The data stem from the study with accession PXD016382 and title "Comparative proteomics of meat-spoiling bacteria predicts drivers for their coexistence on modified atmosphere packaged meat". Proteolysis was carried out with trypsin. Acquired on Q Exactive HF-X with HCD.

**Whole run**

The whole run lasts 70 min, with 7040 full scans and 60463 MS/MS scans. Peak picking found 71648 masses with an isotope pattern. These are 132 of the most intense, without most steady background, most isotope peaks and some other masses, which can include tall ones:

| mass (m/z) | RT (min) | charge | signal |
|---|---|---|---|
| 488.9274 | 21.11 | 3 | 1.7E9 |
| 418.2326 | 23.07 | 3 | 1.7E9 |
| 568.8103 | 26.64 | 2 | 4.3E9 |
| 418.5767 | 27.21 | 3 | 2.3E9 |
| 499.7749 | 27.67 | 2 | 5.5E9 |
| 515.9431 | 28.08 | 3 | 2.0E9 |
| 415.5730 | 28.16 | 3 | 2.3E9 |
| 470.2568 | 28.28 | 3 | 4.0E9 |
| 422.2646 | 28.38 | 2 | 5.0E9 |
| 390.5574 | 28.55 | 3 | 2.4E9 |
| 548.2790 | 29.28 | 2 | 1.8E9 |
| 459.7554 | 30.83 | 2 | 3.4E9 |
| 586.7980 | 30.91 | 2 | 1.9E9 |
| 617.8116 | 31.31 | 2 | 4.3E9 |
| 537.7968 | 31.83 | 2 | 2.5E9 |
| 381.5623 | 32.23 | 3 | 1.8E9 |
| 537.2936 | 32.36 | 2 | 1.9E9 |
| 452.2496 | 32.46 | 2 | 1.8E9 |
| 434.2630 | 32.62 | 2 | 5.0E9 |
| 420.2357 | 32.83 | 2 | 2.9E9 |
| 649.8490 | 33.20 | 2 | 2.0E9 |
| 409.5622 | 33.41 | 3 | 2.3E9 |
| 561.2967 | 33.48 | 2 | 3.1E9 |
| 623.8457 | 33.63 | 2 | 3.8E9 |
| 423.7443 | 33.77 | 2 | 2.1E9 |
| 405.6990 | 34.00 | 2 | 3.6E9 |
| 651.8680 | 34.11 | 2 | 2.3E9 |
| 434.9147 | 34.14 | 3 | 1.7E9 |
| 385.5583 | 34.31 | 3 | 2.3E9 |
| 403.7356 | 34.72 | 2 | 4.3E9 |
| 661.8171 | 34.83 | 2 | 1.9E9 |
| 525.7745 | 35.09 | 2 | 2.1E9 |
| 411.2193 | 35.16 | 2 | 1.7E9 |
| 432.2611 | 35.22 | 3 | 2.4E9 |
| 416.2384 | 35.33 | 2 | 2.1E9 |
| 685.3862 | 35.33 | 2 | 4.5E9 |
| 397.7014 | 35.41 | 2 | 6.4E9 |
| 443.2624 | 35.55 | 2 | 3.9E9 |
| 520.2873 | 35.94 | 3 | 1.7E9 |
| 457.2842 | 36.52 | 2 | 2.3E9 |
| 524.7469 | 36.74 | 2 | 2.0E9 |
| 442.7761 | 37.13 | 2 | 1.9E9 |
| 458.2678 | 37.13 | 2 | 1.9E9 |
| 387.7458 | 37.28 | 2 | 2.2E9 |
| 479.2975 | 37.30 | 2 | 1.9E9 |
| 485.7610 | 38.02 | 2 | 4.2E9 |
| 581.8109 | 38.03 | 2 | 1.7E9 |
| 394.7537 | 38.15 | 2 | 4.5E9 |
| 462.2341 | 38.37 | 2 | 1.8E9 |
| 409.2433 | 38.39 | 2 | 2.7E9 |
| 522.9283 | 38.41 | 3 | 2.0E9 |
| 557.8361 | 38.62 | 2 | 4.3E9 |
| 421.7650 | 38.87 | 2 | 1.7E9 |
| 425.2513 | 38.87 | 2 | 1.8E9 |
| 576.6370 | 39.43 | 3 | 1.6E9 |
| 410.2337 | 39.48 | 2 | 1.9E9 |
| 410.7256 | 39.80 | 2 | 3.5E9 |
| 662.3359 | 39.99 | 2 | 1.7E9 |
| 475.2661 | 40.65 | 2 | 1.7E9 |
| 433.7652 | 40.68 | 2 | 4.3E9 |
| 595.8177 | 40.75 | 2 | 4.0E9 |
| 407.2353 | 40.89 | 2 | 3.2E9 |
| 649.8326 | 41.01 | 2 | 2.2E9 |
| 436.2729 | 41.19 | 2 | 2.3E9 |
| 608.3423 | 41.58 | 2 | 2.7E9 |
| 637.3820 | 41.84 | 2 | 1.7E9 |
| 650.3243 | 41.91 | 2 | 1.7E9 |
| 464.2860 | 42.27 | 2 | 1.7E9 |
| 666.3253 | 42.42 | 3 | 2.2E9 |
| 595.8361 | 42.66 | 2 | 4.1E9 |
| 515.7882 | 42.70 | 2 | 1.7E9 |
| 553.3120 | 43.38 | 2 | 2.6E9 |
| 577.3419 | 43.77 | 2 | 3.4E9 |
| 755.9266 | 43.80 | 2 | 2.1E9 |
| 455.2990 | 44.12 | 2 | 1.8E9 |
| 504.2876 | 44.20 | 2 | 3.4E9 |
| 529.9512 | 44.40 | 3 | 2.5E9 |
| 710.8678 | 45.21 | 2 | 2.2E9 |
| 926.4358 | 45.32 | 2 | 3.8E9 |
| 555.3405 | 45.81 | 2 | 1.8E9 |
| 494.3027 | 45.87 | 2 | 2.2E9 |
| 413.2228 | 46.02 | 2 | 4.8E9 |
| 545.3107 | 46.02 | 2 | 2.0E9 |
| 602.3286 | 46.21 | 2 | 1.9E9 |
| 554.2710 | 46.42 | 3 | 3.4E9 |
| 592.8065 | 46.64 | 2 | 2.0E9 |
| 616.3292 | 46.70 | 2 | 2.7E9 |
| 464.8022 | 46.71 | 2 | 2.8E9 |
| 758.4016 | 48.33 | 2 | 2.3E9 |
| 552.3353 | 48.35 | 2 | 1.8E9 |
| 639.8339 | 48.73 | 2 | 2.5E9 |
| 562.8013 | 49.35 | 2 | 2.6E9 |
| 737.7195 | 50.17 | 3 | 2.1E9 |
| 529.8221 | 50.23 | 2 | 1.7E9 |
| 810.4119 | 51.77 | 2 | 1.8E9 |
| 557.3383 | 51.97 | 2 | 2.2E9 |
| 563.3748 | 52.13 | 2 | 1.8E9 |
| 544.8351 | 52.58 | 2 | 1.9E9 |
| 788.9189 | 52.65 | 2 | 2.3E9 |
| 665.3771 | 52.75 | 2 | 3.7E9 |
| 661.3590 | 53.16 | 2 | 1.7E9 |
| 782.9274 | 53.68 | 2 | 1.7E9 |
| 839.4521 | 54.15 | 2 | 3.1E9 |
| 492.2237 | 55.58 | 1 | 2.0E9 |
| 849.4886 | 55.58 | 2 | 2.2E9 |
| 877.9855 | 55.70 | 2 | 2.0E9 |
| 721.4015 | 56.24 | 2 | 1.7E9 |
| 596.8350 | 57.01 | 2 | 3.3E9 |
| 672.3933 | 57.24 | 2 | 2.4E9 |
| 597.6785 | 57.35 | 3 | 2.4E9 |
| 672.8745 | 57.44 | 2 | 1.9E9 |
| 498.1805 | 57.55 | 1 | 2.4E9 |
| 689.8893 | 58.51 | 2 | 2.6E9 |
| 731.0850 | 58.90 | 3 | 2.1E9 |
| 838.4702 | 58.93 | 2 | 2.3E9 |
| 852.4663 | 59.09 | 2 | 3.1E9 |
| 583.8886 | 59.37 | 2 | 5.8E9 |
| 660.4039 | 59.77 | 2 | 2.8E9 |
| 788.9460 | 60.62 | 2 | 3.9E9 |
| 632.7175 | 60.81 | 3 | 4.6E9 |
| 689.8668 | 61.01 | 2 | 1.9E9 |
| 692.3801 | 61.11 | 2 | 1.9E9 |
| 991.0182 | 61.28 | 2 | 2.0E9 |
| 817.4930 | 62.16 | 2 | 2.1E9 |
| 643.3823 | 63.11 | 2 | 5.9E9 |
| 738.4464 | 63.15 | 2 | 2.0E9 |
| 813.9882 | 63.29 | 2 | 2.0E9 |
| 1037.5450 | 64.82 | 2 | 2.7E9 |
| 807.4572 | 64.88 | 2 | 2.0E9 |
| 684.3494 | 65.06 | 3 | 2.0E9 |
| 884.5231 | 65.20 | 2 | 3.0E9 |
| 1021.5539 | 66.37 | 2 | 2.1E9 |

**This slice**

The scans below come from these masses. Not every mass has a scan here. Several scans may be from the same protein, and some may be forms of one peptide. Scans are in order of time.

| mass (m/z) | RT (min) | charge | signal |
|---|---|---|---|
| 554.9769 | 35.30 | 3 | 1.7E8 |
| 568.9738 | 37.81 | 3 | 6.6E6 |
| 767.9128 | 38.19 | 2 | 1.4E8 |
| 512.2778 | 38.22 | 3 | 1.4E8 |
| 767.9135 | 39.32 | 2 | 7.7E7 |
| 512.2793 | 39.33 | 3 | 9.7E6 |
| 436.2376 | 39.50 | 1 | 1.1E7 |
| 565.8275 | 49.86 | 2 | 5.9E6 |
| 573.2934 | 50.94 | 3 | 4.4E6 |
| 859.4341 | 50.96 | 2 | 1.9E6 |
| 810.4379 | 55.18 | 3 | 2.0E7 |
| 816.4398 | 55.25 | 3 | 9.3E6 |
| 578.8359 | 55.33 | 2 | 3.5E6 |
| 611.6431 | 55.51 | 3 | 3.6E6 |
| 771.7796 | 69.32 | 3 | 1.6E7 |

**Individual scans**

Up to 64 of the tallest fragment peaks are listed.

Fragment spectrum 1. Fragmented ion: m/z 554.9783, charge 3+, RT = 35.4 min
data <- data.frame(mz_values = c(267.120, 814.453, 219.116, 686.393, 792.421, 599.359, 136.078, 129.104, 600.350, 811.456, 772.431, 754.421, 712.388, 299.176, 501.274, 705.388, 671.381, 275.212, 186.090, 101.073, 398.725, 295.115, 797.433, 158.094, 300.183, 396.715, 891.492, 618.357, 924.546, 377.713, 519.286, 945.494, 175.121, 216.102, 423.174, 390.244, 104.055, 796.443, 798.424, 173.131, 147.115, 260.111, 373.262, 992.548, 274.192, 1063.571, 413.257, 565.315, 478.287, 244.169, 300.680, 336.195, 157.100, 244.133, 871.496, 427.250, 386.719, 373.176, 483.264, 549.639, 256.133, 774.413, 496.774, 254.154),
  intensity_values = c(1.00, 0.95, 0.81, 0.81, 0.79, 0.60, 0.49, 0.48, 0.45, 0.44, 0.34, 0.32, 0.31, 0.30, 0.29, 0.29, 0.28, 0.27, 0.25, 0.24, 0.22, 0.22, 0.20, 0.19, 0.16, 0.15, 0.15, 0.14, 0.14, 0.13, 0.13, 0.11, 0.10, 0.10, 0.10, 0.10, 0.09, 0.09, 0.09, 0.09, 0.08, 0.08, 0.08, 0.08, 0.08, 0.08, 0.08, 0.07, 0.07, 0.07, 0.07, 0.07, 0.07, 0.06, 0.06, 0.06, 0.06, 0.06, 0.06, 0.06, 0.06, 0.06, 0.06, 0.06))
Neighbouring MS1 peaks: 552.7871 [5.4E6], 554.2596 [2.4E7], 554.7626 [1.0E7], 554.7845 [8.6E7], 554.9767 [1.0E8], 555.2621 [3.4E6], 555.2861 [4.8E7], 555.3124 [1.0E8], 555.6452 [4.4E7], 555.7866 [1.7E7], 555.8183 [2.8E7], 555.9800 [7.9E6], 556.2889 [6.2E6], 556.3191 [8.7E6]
Peak assignments:
147.115: y1 +K
275.212: y2 +K
390.244: y3 +D
519.286: y4 +E
618.357: y5 +V
705.388: y6 +S
792.421: y7 +S
396.715: y7++
891.492: y8 +V
992.548: y9 +T
496.774: y9++
1063.571: y10 +A
501.274: b5
671.381: b7 +VA
336.195: b7++
772.431: b8 +T
386.719: b8++
871.496: b9 +V
129.104: y1-H2O
774.413: y7-H2O
483.264: b5-H2O
754.421: b8-H2O
377.713: b8-H2O++
427.250: b9-H2O++
373.176: EDK internal
Top hit: KGDTVVATVSSVEDKK
ID confidence: confident, 99%
Probable second peptide in the scan: NAIVFSPHPK (2+), giving b2 186.090, y2 244.169, b3 299.176, y4 478.287, y5 565.315, y6 712.388, y7 811.456, y8 924.546

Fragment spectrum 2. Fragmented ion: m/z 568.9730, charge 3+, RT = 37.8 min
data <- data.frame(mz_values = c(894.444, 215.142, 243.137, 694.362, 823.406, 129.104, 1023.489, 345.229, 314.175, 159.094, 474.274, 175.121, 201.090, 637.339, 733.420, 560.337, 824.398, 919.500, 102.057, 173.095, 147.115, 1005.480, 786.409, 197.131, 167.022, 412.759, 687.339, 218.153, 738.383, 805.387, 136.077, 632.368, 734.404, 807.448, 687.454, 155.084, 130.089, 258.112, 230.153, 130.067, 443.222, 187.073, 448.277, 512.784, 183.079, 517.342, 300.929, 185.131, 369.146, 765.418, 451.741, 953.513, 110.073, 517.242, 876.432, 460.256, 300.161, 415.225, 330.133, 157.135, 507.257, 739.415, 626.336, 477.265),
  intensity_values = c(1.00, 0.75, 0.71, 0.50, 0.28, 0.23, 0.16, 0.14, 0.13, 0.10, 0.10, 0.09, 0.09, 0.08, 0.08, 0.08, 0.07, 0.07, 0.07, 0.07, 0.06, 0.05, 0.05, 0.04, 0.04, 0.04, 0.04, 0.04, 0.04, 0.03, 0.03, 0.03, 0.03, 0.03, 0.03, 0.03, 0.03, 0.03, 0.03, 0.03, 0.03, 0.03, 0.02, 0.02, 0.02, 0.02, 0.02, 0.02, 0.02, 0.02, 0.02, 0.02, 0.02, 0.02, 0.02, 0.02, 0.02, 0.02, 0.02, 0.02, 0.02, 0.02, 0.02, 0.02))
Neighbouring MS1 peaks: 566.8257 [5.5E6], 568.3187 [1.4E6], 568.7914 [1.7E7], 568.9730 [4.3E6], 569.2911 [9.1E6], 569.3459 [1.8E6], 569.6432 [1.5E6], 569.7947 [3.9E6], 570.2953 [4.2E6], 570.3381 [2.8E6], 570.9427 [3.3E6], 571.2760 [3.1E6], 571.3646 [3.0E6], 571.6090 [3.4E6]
Peak assignments:
147.115: y1 +K
517.342: y4 +LKE
632.368: y5 +D
733.420: y6 +T
919.500: y7 +W
460.256: y7++
738.383: y13++
230.153: b2 +TK
687.339: b7
786.409: b8 +V
129.104: y1-H2O
130.089: y1-NH3
451.741: y7-NH3++
102.057: imm E
159.094: imm W
Top hit: TKAAEGEVWTDLKEK
ID confidence: probable, 90%
Probable second peptide in the scan: LEAEGYEGIR (2+), giving y1 175.121, b2 243.137, b3 314.175, y3 345.229, b4 443.222, y4 474.274, y5 637.339, y6 694.362, y7 823.406, y8 894.444, y9 1023.489

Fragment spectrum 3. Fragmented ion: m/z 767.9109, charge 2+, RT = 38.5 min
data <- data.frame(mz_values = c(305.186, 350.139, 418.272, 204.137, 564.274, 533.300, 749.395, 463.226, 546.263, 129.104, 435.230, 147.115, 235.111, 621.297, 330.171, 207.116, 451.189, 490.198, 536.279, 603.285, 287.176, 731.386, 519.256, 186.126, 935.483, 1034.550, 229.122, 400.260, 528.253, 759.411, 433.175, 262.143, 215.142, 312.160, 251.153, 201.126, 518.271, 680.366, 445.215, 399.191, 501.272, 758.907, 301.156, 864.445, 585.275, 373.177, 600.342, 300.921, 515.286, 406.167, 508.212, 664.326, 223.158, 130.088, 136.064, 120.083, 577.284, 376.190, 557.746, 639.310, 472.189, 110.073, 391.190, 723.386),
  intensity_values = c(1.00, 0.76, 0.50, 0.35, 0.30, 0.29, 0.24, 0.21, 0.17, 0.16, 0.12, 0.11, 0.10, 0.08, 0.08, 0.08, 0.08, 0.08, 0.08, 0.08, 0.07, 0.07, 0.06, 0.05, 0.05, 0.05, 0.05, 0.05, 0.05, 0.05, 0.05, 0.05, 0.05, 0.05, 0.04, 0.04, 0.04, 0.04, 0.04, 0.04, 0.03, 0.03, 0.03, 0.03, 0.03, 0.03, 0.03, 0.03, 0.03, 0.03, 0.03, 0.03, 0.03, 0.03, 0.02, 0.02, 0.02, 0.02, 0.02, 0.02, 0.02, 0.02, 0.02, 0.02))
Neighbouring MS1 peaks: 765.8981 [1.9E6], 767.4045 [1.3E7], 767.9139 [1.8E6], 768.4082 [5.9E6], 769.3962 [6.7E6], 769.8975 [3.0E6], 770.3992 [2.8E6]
Compared with scan 1, the neutral mass is about 128.11 Da lighter. Shared peaks include scan 1's b5 and y1. Shifted by that mass: that scan's y3 to 262.143 (y2 here), y4 to 391.190 (y3 here), y6 to 577.284 (y5 here), y7 to 664.326 (y6 here), y9 to 864.445 (y8 here).
Peak assignments:
147.115: y1 +K
262.143: y2 +D
391.190: y3 +E
577.284: y5 +SV
664.326: y6 +S
864.445: y8 +TV
935.483: y9 +A
1034.550: y10 +V
186.126: b2 +KG
301.156: b3 +D
501.272: b5 +TV
600.342: b6 +V
129.104: y1-H2O
130.088: y1-NH3
373.177: y3-H2O
758.907: precursor-H2O++
759.411: precursor-H2O++ 13C
Top hit: KGDTVVATVSSVEDK
ID confidence: probable, 90%

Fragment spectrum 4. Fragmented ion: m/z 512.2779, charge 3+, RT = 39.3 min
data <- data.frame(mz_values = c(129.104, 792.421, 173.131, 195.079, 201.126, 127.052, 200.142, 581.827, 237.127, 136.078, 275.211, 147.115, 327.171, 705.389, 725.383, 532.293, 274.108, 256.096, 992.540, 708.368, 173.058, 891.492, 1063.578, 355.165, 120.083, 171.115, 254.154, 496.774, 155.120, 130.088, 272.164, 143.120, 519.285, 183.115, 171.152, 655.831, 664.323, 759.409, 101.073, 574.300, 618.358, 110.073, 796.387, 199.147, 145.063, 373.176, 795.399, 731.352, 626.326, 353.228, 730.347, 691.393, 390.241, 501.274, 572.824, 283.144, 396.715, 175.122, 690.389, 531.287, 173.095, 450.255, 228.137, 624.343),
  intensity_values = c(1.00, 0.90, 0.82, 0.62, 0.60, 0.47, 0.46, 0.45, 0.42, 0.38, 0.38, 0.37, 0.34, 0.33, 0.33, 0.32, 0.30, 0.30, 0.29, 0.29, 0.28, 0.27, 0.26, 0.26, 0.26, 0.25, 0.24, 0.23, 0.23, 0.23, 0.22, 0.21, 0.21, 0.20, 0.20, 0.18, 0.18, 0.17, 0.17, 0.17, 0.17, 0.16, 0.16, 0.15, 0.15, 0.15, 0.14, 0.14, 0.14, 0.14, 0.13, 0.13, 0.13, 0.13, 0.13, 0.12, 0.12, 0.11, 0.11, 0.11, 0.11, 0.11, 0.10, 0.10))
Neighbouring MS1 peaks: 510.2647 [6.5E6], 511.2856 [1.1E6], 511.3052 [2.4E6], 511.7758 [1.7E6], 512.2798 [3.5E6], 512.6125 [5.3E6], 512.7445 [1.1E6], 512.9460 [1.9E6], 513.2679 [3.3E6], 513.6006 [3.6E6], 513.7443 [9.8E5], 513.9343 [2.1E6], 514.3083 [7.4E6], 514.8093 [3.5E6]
Relative to scan 1, the neutral mass is about 128.10 Da lighter. The peaks in common include scan 1's y5, y6, y7, y7++, y8, y9, y9++ and y10. Shifted by that mass: scan 1's b5 to 373.176 (b4 here).
Peak assignments:
147.115: y1 +K
275.211: y2 +K
390.241: y3 +D
519.285: y4 +E
618.358: y5 +V
705.389: y6 +S
792.421: y7 +S
396.715: y7++
891.492: y8 +V
992.540: y9 +T
496.774: y9++
1063.578: y10 +A
532.293: y10++
581.827: y11++ +V
173.058: b2 +GD
274.108: b3 +T
373.176: b4 +V
129.104: y1-H2O
130.088: y1-NH3
501.274: y4-H2O
572.824: y11-H2O++
256.096: b3-H2O
355.165: b4-H2O
626.326: b7-H2O
145.063: a2
143.120: VA-CO internal
171.115: VA internal
171.152: VV-CO internal
173.095: AT internal
173.131: TV-CO internal
183.115: TV-H2O internal
199.147: VV internal
201.126: TV internal
254.154: VAT-H2O internal
272.164: VAT internal
Top hit: GDTVVATVSSVEDKK
ID confidence: confident, 99%

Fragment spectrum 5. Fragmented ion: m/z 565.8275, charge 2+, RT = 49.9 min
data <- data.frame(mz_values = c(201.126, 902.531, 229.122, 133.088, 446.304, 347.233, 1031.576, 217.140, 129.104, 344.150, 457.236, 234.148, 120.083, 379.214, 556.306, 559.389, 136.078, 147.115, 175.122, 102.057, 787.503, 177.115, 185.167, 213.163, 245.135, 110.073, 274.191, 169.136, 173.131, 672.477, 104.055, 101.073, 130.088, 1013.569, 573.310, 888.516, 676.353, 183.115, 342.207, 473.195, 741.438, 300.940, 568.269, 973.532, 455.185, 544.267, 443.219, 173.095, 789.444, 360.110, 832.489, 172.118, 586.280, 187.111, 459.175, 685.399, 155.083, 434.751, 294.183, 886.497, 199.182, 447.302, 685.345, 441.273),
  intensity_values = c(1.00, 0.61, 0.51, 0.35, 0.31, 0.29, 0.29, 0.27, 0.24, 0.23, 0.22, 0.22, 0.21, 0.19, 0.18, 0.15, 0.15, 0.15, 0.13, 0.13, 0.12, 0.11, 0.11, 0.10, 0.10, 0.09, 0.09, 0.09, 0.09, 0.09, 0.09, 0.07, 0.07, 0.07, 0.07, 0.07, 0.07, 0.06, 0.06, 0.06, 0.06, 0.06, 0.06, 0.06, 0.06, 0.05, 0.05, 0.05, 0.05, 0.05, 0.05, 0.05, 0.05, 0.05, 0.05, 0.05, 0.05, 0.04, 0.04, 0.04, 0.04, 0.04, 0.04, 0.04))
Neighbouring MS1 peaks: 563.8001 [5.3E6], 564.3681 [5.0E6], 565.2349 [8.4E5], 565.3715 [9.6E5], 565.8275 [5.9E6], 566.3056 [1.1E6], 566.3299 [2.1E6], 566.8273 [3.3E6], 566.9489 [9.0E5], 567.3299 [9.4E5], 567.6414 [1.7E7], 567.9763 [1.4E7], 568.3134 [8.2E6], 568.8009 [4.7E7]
Peak assignments:
147.115: y1 +K
234.148: y2 +S
347.233: y3 +L
446.304: y4 +V
559.389: y5 +I
672.477: y6 +L
787.503: y7 +D
902.531: y8 +D
1031.576: y9 +E
229.122: b2 +VE
344.150: b3 +D
459.175: b4 +D
685.345: b6 +LI
129.104: y1-H2O
130.088: y1-NH3
1013.569: y9-H2O
201.126: a2
185.167: IV-CO internal
213.163: IV internal
342.207: DLI internal
360.110: EDD internal
441.273: DLIV internal
457.236: DDLI internal
473.195: EDDL internal
102.057: imm E
Top hit: VEDDLIVLSK
ID confidence: confident, 99%

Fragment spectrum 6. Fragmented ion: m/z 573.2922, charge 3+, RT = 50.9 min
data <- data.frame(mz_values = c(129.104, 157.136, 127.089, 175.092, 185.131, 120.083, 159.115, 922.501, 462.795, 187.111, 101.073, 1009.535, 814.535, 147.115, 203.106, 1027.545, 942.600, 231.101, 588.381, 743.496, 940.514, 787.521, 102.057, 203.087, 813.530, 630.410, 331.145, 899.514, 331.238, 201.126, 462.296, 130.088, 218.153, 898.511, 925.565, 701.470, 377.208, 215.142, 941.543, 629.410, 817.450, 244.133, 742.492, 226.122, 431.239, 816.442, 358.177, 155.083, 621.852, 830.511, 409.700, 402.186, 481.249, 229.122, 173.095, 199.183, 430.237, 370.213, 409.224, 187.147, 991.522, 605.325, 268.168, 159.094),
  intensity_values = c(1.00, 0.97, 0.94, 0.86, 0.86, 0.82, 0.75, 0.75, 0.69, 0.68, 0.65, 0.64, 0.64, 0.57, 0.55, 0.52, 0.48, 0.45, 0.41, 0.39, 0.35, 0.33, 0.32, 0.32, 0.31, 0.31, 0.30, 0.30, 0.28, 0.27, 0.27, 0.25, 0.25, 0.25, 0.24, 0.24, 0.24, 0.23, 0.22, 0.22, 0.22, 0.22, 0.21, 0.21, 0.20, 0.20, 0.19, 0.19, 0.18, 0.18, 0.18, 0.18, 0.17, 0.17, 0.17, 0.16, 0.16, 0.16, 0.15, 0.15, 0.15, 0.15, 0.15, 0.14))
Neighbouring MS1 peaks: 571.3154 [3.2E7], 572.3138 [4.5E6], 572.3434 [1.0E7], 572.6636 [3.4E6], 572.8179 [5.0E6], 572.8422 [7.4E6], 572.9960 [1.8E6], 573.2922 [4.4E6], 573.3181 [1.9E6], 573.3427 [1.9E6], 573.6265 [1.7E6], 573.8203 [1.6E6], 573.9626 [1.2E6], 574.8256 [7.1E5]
Peak assignments:
147.115: y1 +K
588.381: y5
830.511: y7 +EI
231.101: b2 +TE
130.088: y1-NH3
203.106: a2
120.083: imm F
Top hit: TEEM[+15.9949]FSFEIAELKK
ID confidence: probable, 90%

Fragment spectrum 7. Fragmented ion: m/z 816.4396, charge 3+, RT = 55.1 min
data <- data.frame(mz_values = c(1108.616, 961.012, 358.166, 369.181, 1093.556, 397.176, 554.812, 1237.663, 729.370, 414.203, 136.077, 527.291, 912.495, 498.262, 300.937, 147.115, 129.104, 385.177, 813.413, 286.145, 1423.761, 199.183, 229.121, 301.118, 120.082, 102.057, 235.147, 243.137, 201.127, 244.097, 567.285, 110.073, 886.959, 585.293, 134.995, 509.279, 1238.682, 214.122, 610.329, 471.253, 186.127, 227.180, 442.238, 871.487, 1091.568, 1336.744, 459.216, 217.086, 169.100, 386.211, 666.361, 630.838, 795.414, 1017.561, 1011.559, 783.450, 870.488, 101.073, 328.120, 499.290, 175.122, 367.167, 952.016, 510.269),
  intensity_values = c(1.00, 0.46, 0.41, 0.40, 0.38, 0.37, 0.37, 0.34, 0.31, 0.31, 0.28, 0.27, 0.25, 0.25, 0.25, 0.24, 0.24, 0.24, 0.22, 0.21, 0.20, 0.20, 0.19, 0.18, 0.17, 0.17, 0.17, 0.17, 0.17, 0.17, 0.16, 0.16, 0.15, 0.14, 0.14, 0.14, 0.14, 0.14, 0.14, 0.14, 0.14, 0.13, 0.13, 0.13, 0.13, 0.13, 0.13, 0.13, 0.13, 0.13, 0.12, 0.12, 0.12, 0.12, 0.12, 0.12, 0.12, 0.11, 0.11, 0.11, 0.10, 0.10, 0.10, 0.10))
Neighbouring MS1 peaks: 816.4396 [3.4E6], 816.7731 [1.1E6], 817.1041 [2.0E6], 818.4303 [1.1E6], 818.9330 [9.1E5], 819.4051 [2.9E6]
Peak assignments:
147.115: y1 +K
783.450: y7
912.495: y8 +E
1011.559: y9 +V
1108.616: y10 +P
554.812: y10++
1237.663: y11 +E
1336.744: y12 +V
1423.761: y13 +S
961.012: y18++
1017.561: y19++ +L
244.097: b2 +QD
301.118: b3 +G
414.203: b4 +L
527.291: b5 +L
129.104: y1-H2O
610.329: y11-H2O++
952.016: y18-H2O++
397.176: b4-NH3
509.279: b5-H2O
510.269: b5-NH3
1093.556: b11-H2O
101.073: a1
386.211: a4
169.100: PA internal
199.183: LL-CO internal
201.127: LS internal
217.086: SE internal
227.180: LL internal
229.121: VE internal
243.137: EL internal
286.145: DGL internal
385.177: PASE internal
498.262: PASEL internal
585.293: PASELS internal
102.057: imm E
110.073: imm H
Top hit: QDGLLPASELSVEPVEDAHTLVK
ID confidence: confident, 99%

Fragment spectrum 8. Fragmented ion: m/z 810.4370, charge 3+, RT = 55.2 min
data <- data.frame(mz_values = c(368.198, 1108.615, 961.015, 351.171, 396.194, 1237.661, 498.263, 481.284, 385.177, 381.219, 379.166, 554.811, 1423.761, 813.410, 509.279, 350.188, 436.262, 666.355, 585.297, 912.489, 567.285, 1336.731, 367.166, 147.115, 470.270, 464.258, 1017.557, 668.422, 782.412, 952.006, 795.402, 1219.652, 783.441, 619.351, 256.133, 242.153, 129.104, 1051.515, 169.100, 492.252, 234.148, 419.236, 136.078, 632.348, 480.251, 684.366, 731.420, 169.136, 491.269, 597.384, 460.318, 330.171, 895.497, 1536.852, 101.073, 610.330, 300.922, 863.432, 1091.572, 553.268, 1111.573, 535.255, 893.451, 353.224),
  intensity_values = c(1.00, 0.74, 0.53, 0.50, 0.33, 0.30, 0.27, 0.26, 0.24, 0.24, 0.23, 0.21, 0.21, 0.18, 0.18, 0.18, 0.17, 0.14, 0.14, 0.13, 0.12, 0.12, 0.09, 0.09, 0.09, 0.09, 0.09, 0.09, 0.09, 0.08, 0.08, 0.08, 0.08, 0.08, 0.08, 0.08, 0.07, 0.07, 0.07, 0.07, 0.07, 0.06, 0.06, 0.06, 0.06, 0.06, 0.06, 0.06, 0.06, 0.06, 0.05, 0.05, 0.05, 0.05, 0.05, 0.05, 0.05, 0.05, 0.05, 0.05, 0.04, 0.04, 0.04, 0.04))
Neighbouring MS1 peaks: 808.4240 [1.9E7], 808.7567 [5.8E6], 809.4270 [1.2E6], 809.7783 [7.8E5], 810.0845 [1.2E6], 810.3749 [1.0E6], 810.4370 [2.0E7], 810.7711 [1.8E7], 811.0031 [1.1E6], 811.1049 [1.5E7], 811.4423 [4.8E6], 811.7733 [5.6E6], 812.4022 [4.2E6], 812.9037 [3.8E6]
Against scan 7, the neutral mass is about 18.01 Da lighter. Recurring here: scan 7's y8, y10, y10++, y11, y12, y13, y18++ and y19++. Moved by the same mass: scan 7's b4 to 396.194, b5 to 509.279.
Peak assignments:
147.115: y1 +K
460.318: y4 +TLV
597.384: y5 +H
668.422: y6 +A
783.441: y7 +D
912.489: y8 +E
1108.615: y10 +PV
554.811: y10++
1237.661: y11 +E
1336.731: y12 +V
1423.761: y13 +S
1536.852: y14 +L
961.015: y18++
1017.557: y19++ +L
396.194: b4
509.279: b5 +L
893.451: b9
129.104: y1-H2O
1219.652: y11-H2O
610.330: y11-H2O++
952.006: y18-H2O++
379.166: b4-NH3
491.269: b5-H2O
492.252: b5-NH3
101.073: a1
368.198: a4
481.284: a5
169.100: PA internal
256.133: PAS internal
330.171: SEL internal
381.219: D[-18.0106]GLL internal
385.177: PASE internal
498.263: PASEL internal
585.297: PASELS internal
Top hit: QD[-18.0106]GLLPASELSVEPVEDAHTLVK
ID confidence: probable, 85%
Also possible: something else [unlikely, 15%]

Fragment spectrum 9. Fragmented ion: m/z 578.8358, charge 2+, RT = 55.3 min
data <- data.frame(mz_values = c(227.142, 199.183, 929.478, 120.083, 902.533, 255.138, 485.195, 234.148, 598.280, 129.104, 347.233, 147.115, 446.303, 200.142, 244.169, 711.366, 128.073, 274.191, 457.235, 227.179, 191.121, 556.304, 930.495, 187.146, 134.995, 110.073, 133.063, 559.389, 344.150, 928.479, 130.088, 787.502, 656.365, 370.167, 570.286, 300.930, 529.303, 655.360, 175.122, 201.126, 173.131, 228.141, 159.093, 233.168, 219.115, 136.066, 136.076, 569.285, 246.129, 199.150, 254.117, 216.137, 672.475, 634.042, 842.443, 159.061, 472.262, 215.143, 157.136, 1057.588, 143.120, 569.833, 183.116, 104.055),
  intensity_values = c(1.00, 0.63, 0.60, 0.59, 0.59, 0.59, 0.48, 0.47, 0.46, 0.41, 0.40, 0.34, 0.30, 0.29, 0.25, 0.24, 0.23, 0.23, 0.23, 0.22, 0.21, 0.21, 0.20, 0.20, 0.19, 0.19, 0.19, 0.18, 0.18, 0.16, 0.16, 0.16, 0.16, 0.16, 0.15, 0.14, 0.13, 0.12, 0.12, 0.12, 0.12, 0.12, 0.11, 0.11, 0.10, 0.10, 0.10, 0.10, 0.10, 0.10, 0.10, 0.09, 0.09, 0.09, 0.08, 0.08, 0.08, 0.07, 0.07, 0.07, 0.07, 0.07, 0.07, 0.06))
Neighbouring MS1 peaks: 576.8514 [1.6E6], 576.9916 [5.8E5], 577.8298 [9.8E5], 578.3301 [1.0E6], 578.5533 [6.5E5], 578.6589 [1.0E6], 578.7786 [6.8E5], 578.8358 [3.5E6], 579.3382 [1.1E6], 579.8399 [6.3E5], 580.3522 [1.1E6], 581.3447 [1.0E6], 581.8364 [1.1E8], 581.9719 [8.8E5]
Peak assignments: -
Top hit: no confident match

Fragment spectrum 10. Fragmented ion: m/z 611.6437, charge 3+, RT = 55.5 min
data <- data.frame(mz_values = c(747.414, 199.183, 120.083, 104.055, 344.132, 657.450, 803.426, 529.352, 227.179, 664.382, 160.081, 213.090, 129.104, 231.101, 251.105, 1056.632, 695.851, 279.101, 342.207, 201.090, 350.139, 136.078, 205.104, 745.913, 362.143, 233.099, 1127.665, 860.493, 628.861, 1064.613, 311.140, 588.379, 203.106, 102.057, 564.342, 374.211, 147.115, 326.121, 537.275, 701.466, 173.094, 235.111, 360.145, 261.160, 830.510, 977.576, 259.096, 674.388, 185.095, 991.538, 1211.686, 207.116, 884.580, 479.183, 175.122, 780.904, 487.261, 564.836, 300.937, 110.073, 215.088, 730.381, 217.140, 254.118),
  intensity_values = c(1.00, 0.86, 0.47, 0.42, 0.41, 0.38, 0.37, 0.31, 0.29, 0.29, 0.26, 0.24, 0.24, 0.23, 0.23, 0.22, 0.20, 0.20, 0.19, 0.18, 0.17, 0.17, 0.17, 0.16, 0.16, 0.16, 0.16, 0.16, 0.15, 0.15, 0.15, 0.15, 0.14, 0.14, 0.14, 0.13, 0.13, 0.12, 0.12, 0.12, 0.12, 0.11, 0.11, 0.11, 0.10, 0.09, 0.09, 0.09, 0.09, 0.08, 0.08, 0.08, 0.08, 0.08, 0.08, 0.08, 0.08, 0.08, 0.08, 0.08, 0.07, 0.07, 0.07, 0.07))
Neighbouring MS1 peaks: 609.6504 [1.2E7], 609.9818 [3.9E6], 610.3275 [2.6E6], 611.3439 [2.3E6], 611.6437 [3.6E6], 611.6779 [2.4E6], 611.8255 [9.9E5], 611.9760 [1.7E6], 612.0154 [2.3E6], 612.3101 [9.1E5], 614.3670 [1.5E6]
Against scan 6, the neutral mass is about 115.05 Da heavier. The peaks in common include that scan's y1, y5 and y7.
Peak assignments:
147.115: y1 +K
588.379: y5
701.466: y6 +I
830.510: y7 +E
977.576: y8 +F
1064.613: y9 +S
1211.686: y10 +F
233.099: b2 +MT
362.143: b3 +E
129.104: y1-H2O
215.088: b2-H2O
344.132: b3-H2O
205.104: a2
360.145: TEE internal
102.057: imm E
104.055: imm M
120.083: imm F
Top hit: MTEEMFSFEIAELKK
ID confidence: confident, 99%

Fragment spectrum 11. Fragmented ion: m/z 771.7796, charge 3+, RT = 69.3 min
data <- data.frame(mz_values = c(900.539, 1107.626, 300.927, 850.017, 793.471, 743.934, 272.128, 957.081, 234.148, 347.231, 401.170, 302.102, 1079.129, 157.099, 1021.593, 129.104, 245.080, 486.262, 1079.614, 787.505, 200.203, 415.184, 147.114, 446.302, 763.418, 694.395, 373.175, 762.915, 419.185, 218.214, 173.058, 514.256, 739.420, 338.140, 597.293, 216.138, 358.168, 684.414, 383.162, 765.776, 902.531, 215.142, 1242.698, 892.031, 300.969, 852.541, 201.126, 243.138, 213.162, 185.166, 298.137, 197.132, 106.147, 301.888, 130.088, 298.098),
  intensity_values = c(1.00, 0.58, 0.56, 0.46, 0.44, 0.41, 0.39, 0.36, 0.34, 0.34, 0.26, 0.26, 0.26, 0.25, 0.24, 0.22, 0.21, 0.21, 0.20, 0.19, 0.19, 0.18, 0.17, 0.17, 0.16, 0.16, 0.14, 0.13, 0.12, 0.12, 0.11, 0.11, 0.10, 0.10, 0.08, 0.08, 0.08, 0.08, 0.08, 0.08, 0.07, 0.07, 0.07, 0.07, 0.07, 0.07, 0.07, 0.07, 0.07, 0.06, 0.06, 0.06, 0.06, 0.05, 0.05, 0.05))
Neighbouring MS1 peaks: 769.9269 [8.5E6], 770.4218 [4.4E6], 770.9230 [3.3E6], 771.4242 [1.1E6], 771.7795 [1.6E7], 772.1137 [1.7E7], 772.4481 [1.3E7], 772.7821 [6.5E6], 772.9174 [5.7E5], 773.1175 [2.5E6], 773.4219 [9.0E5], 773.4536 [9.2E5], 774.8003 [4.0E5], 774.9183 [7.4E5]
Against scan 5, this peptide measures about 1182.68 Da heavier. The peaks in common include scan 5's y1, y2, y3, y4, y7 and y8.
Peak assignments:
147.114: y1 +K
234.148: y2 +S
347.231: y3 +L
446.302: y4 +V
787.505: y7 +DLI
902.531: y8 +D
694.395: y12++
743.934: y13++ +V
793.471: y14++ +V
850.017: y15++ +L
900.539: y16++ +T
957.081: y17++ +L
1021.593: y18++ +E
1079.129: y19++ +D
1107.626: y20++ +G
157.099: b2 +VG
272.128: b3 +D
401.170: b4 +E
514.256: b5 +L
130.088: y1-NH3
216.138: y2-H2O
215.142: y4-NH3++
892.031: y16-NH3++
383.162: b4-H2O
597.293: b6-H2O
129.104: a2
373.175: a4
486.262: a5
765.776: precursor-H2O+++
173.058: GD internal
185.166: LV-CO internal
201.126: VT internal
213.162: LV internal
243.138: EL internal
245.080: DE internal
302.102: GDE internal
415.184: GDEL internal
Top hit: VGDELTLVVTRVEDDLIVLSK
ID confidence: confident, 99%

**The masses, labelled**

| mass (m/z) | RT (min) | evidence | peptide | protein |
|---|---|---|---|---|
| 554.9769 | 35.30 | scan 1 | KGDTVVATVSSVEDKK | rpfA |
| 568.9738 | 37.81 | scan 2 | TKAAEGEVWTDLKEK | rpfA |
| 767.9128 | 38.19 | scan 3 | KGDTVVATVSSVEDK | rpfA |
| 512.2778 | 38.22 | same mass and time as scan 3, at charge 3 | KGDTVVATVSSVEDK | rpfA |
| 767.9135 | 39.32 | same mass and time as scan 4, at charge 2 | GDTVVATVSSVEDKK | rpfA |
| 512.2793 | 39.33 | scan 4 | GDTVVATVSSVEDKK | rpfA |
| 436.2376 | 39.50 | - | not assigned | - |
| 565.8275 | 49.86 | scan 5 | VEDDLIVLSK | rpfA |
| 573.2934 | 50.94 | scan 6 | TEEM[+15.9949]FSFEIAELKK | rpfA |
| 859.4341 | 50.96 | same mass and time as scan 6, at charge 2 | TEEM[+15.9949]FSFEIAELKK | rpfA |
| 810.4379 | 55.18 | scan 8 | QD[-18.0106]GLLPASELSVEPVEDAHTLVK | rpfA |
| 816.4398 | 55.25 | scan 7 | QDGLLPASELSVEPVEDAHTLVK | rpfA |
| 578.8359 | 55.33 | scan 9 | not assigned | - |
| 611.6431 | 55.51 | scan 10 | MTEEMFSFEIAELKK | rpfA |
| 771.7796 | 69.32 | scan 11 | VGDELTLVVTRVEDDLIVLSK | rpfA |

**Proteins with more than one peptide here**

- Scans 1, 2, 3, 4, 5, 6, 7, 8, 10 and 11: 9 peptides of 30S ribosomal protein S1 (rpfA, A0A1D2LUN4). These scans cover residues 1-30 and 40-98 of its 393 residues.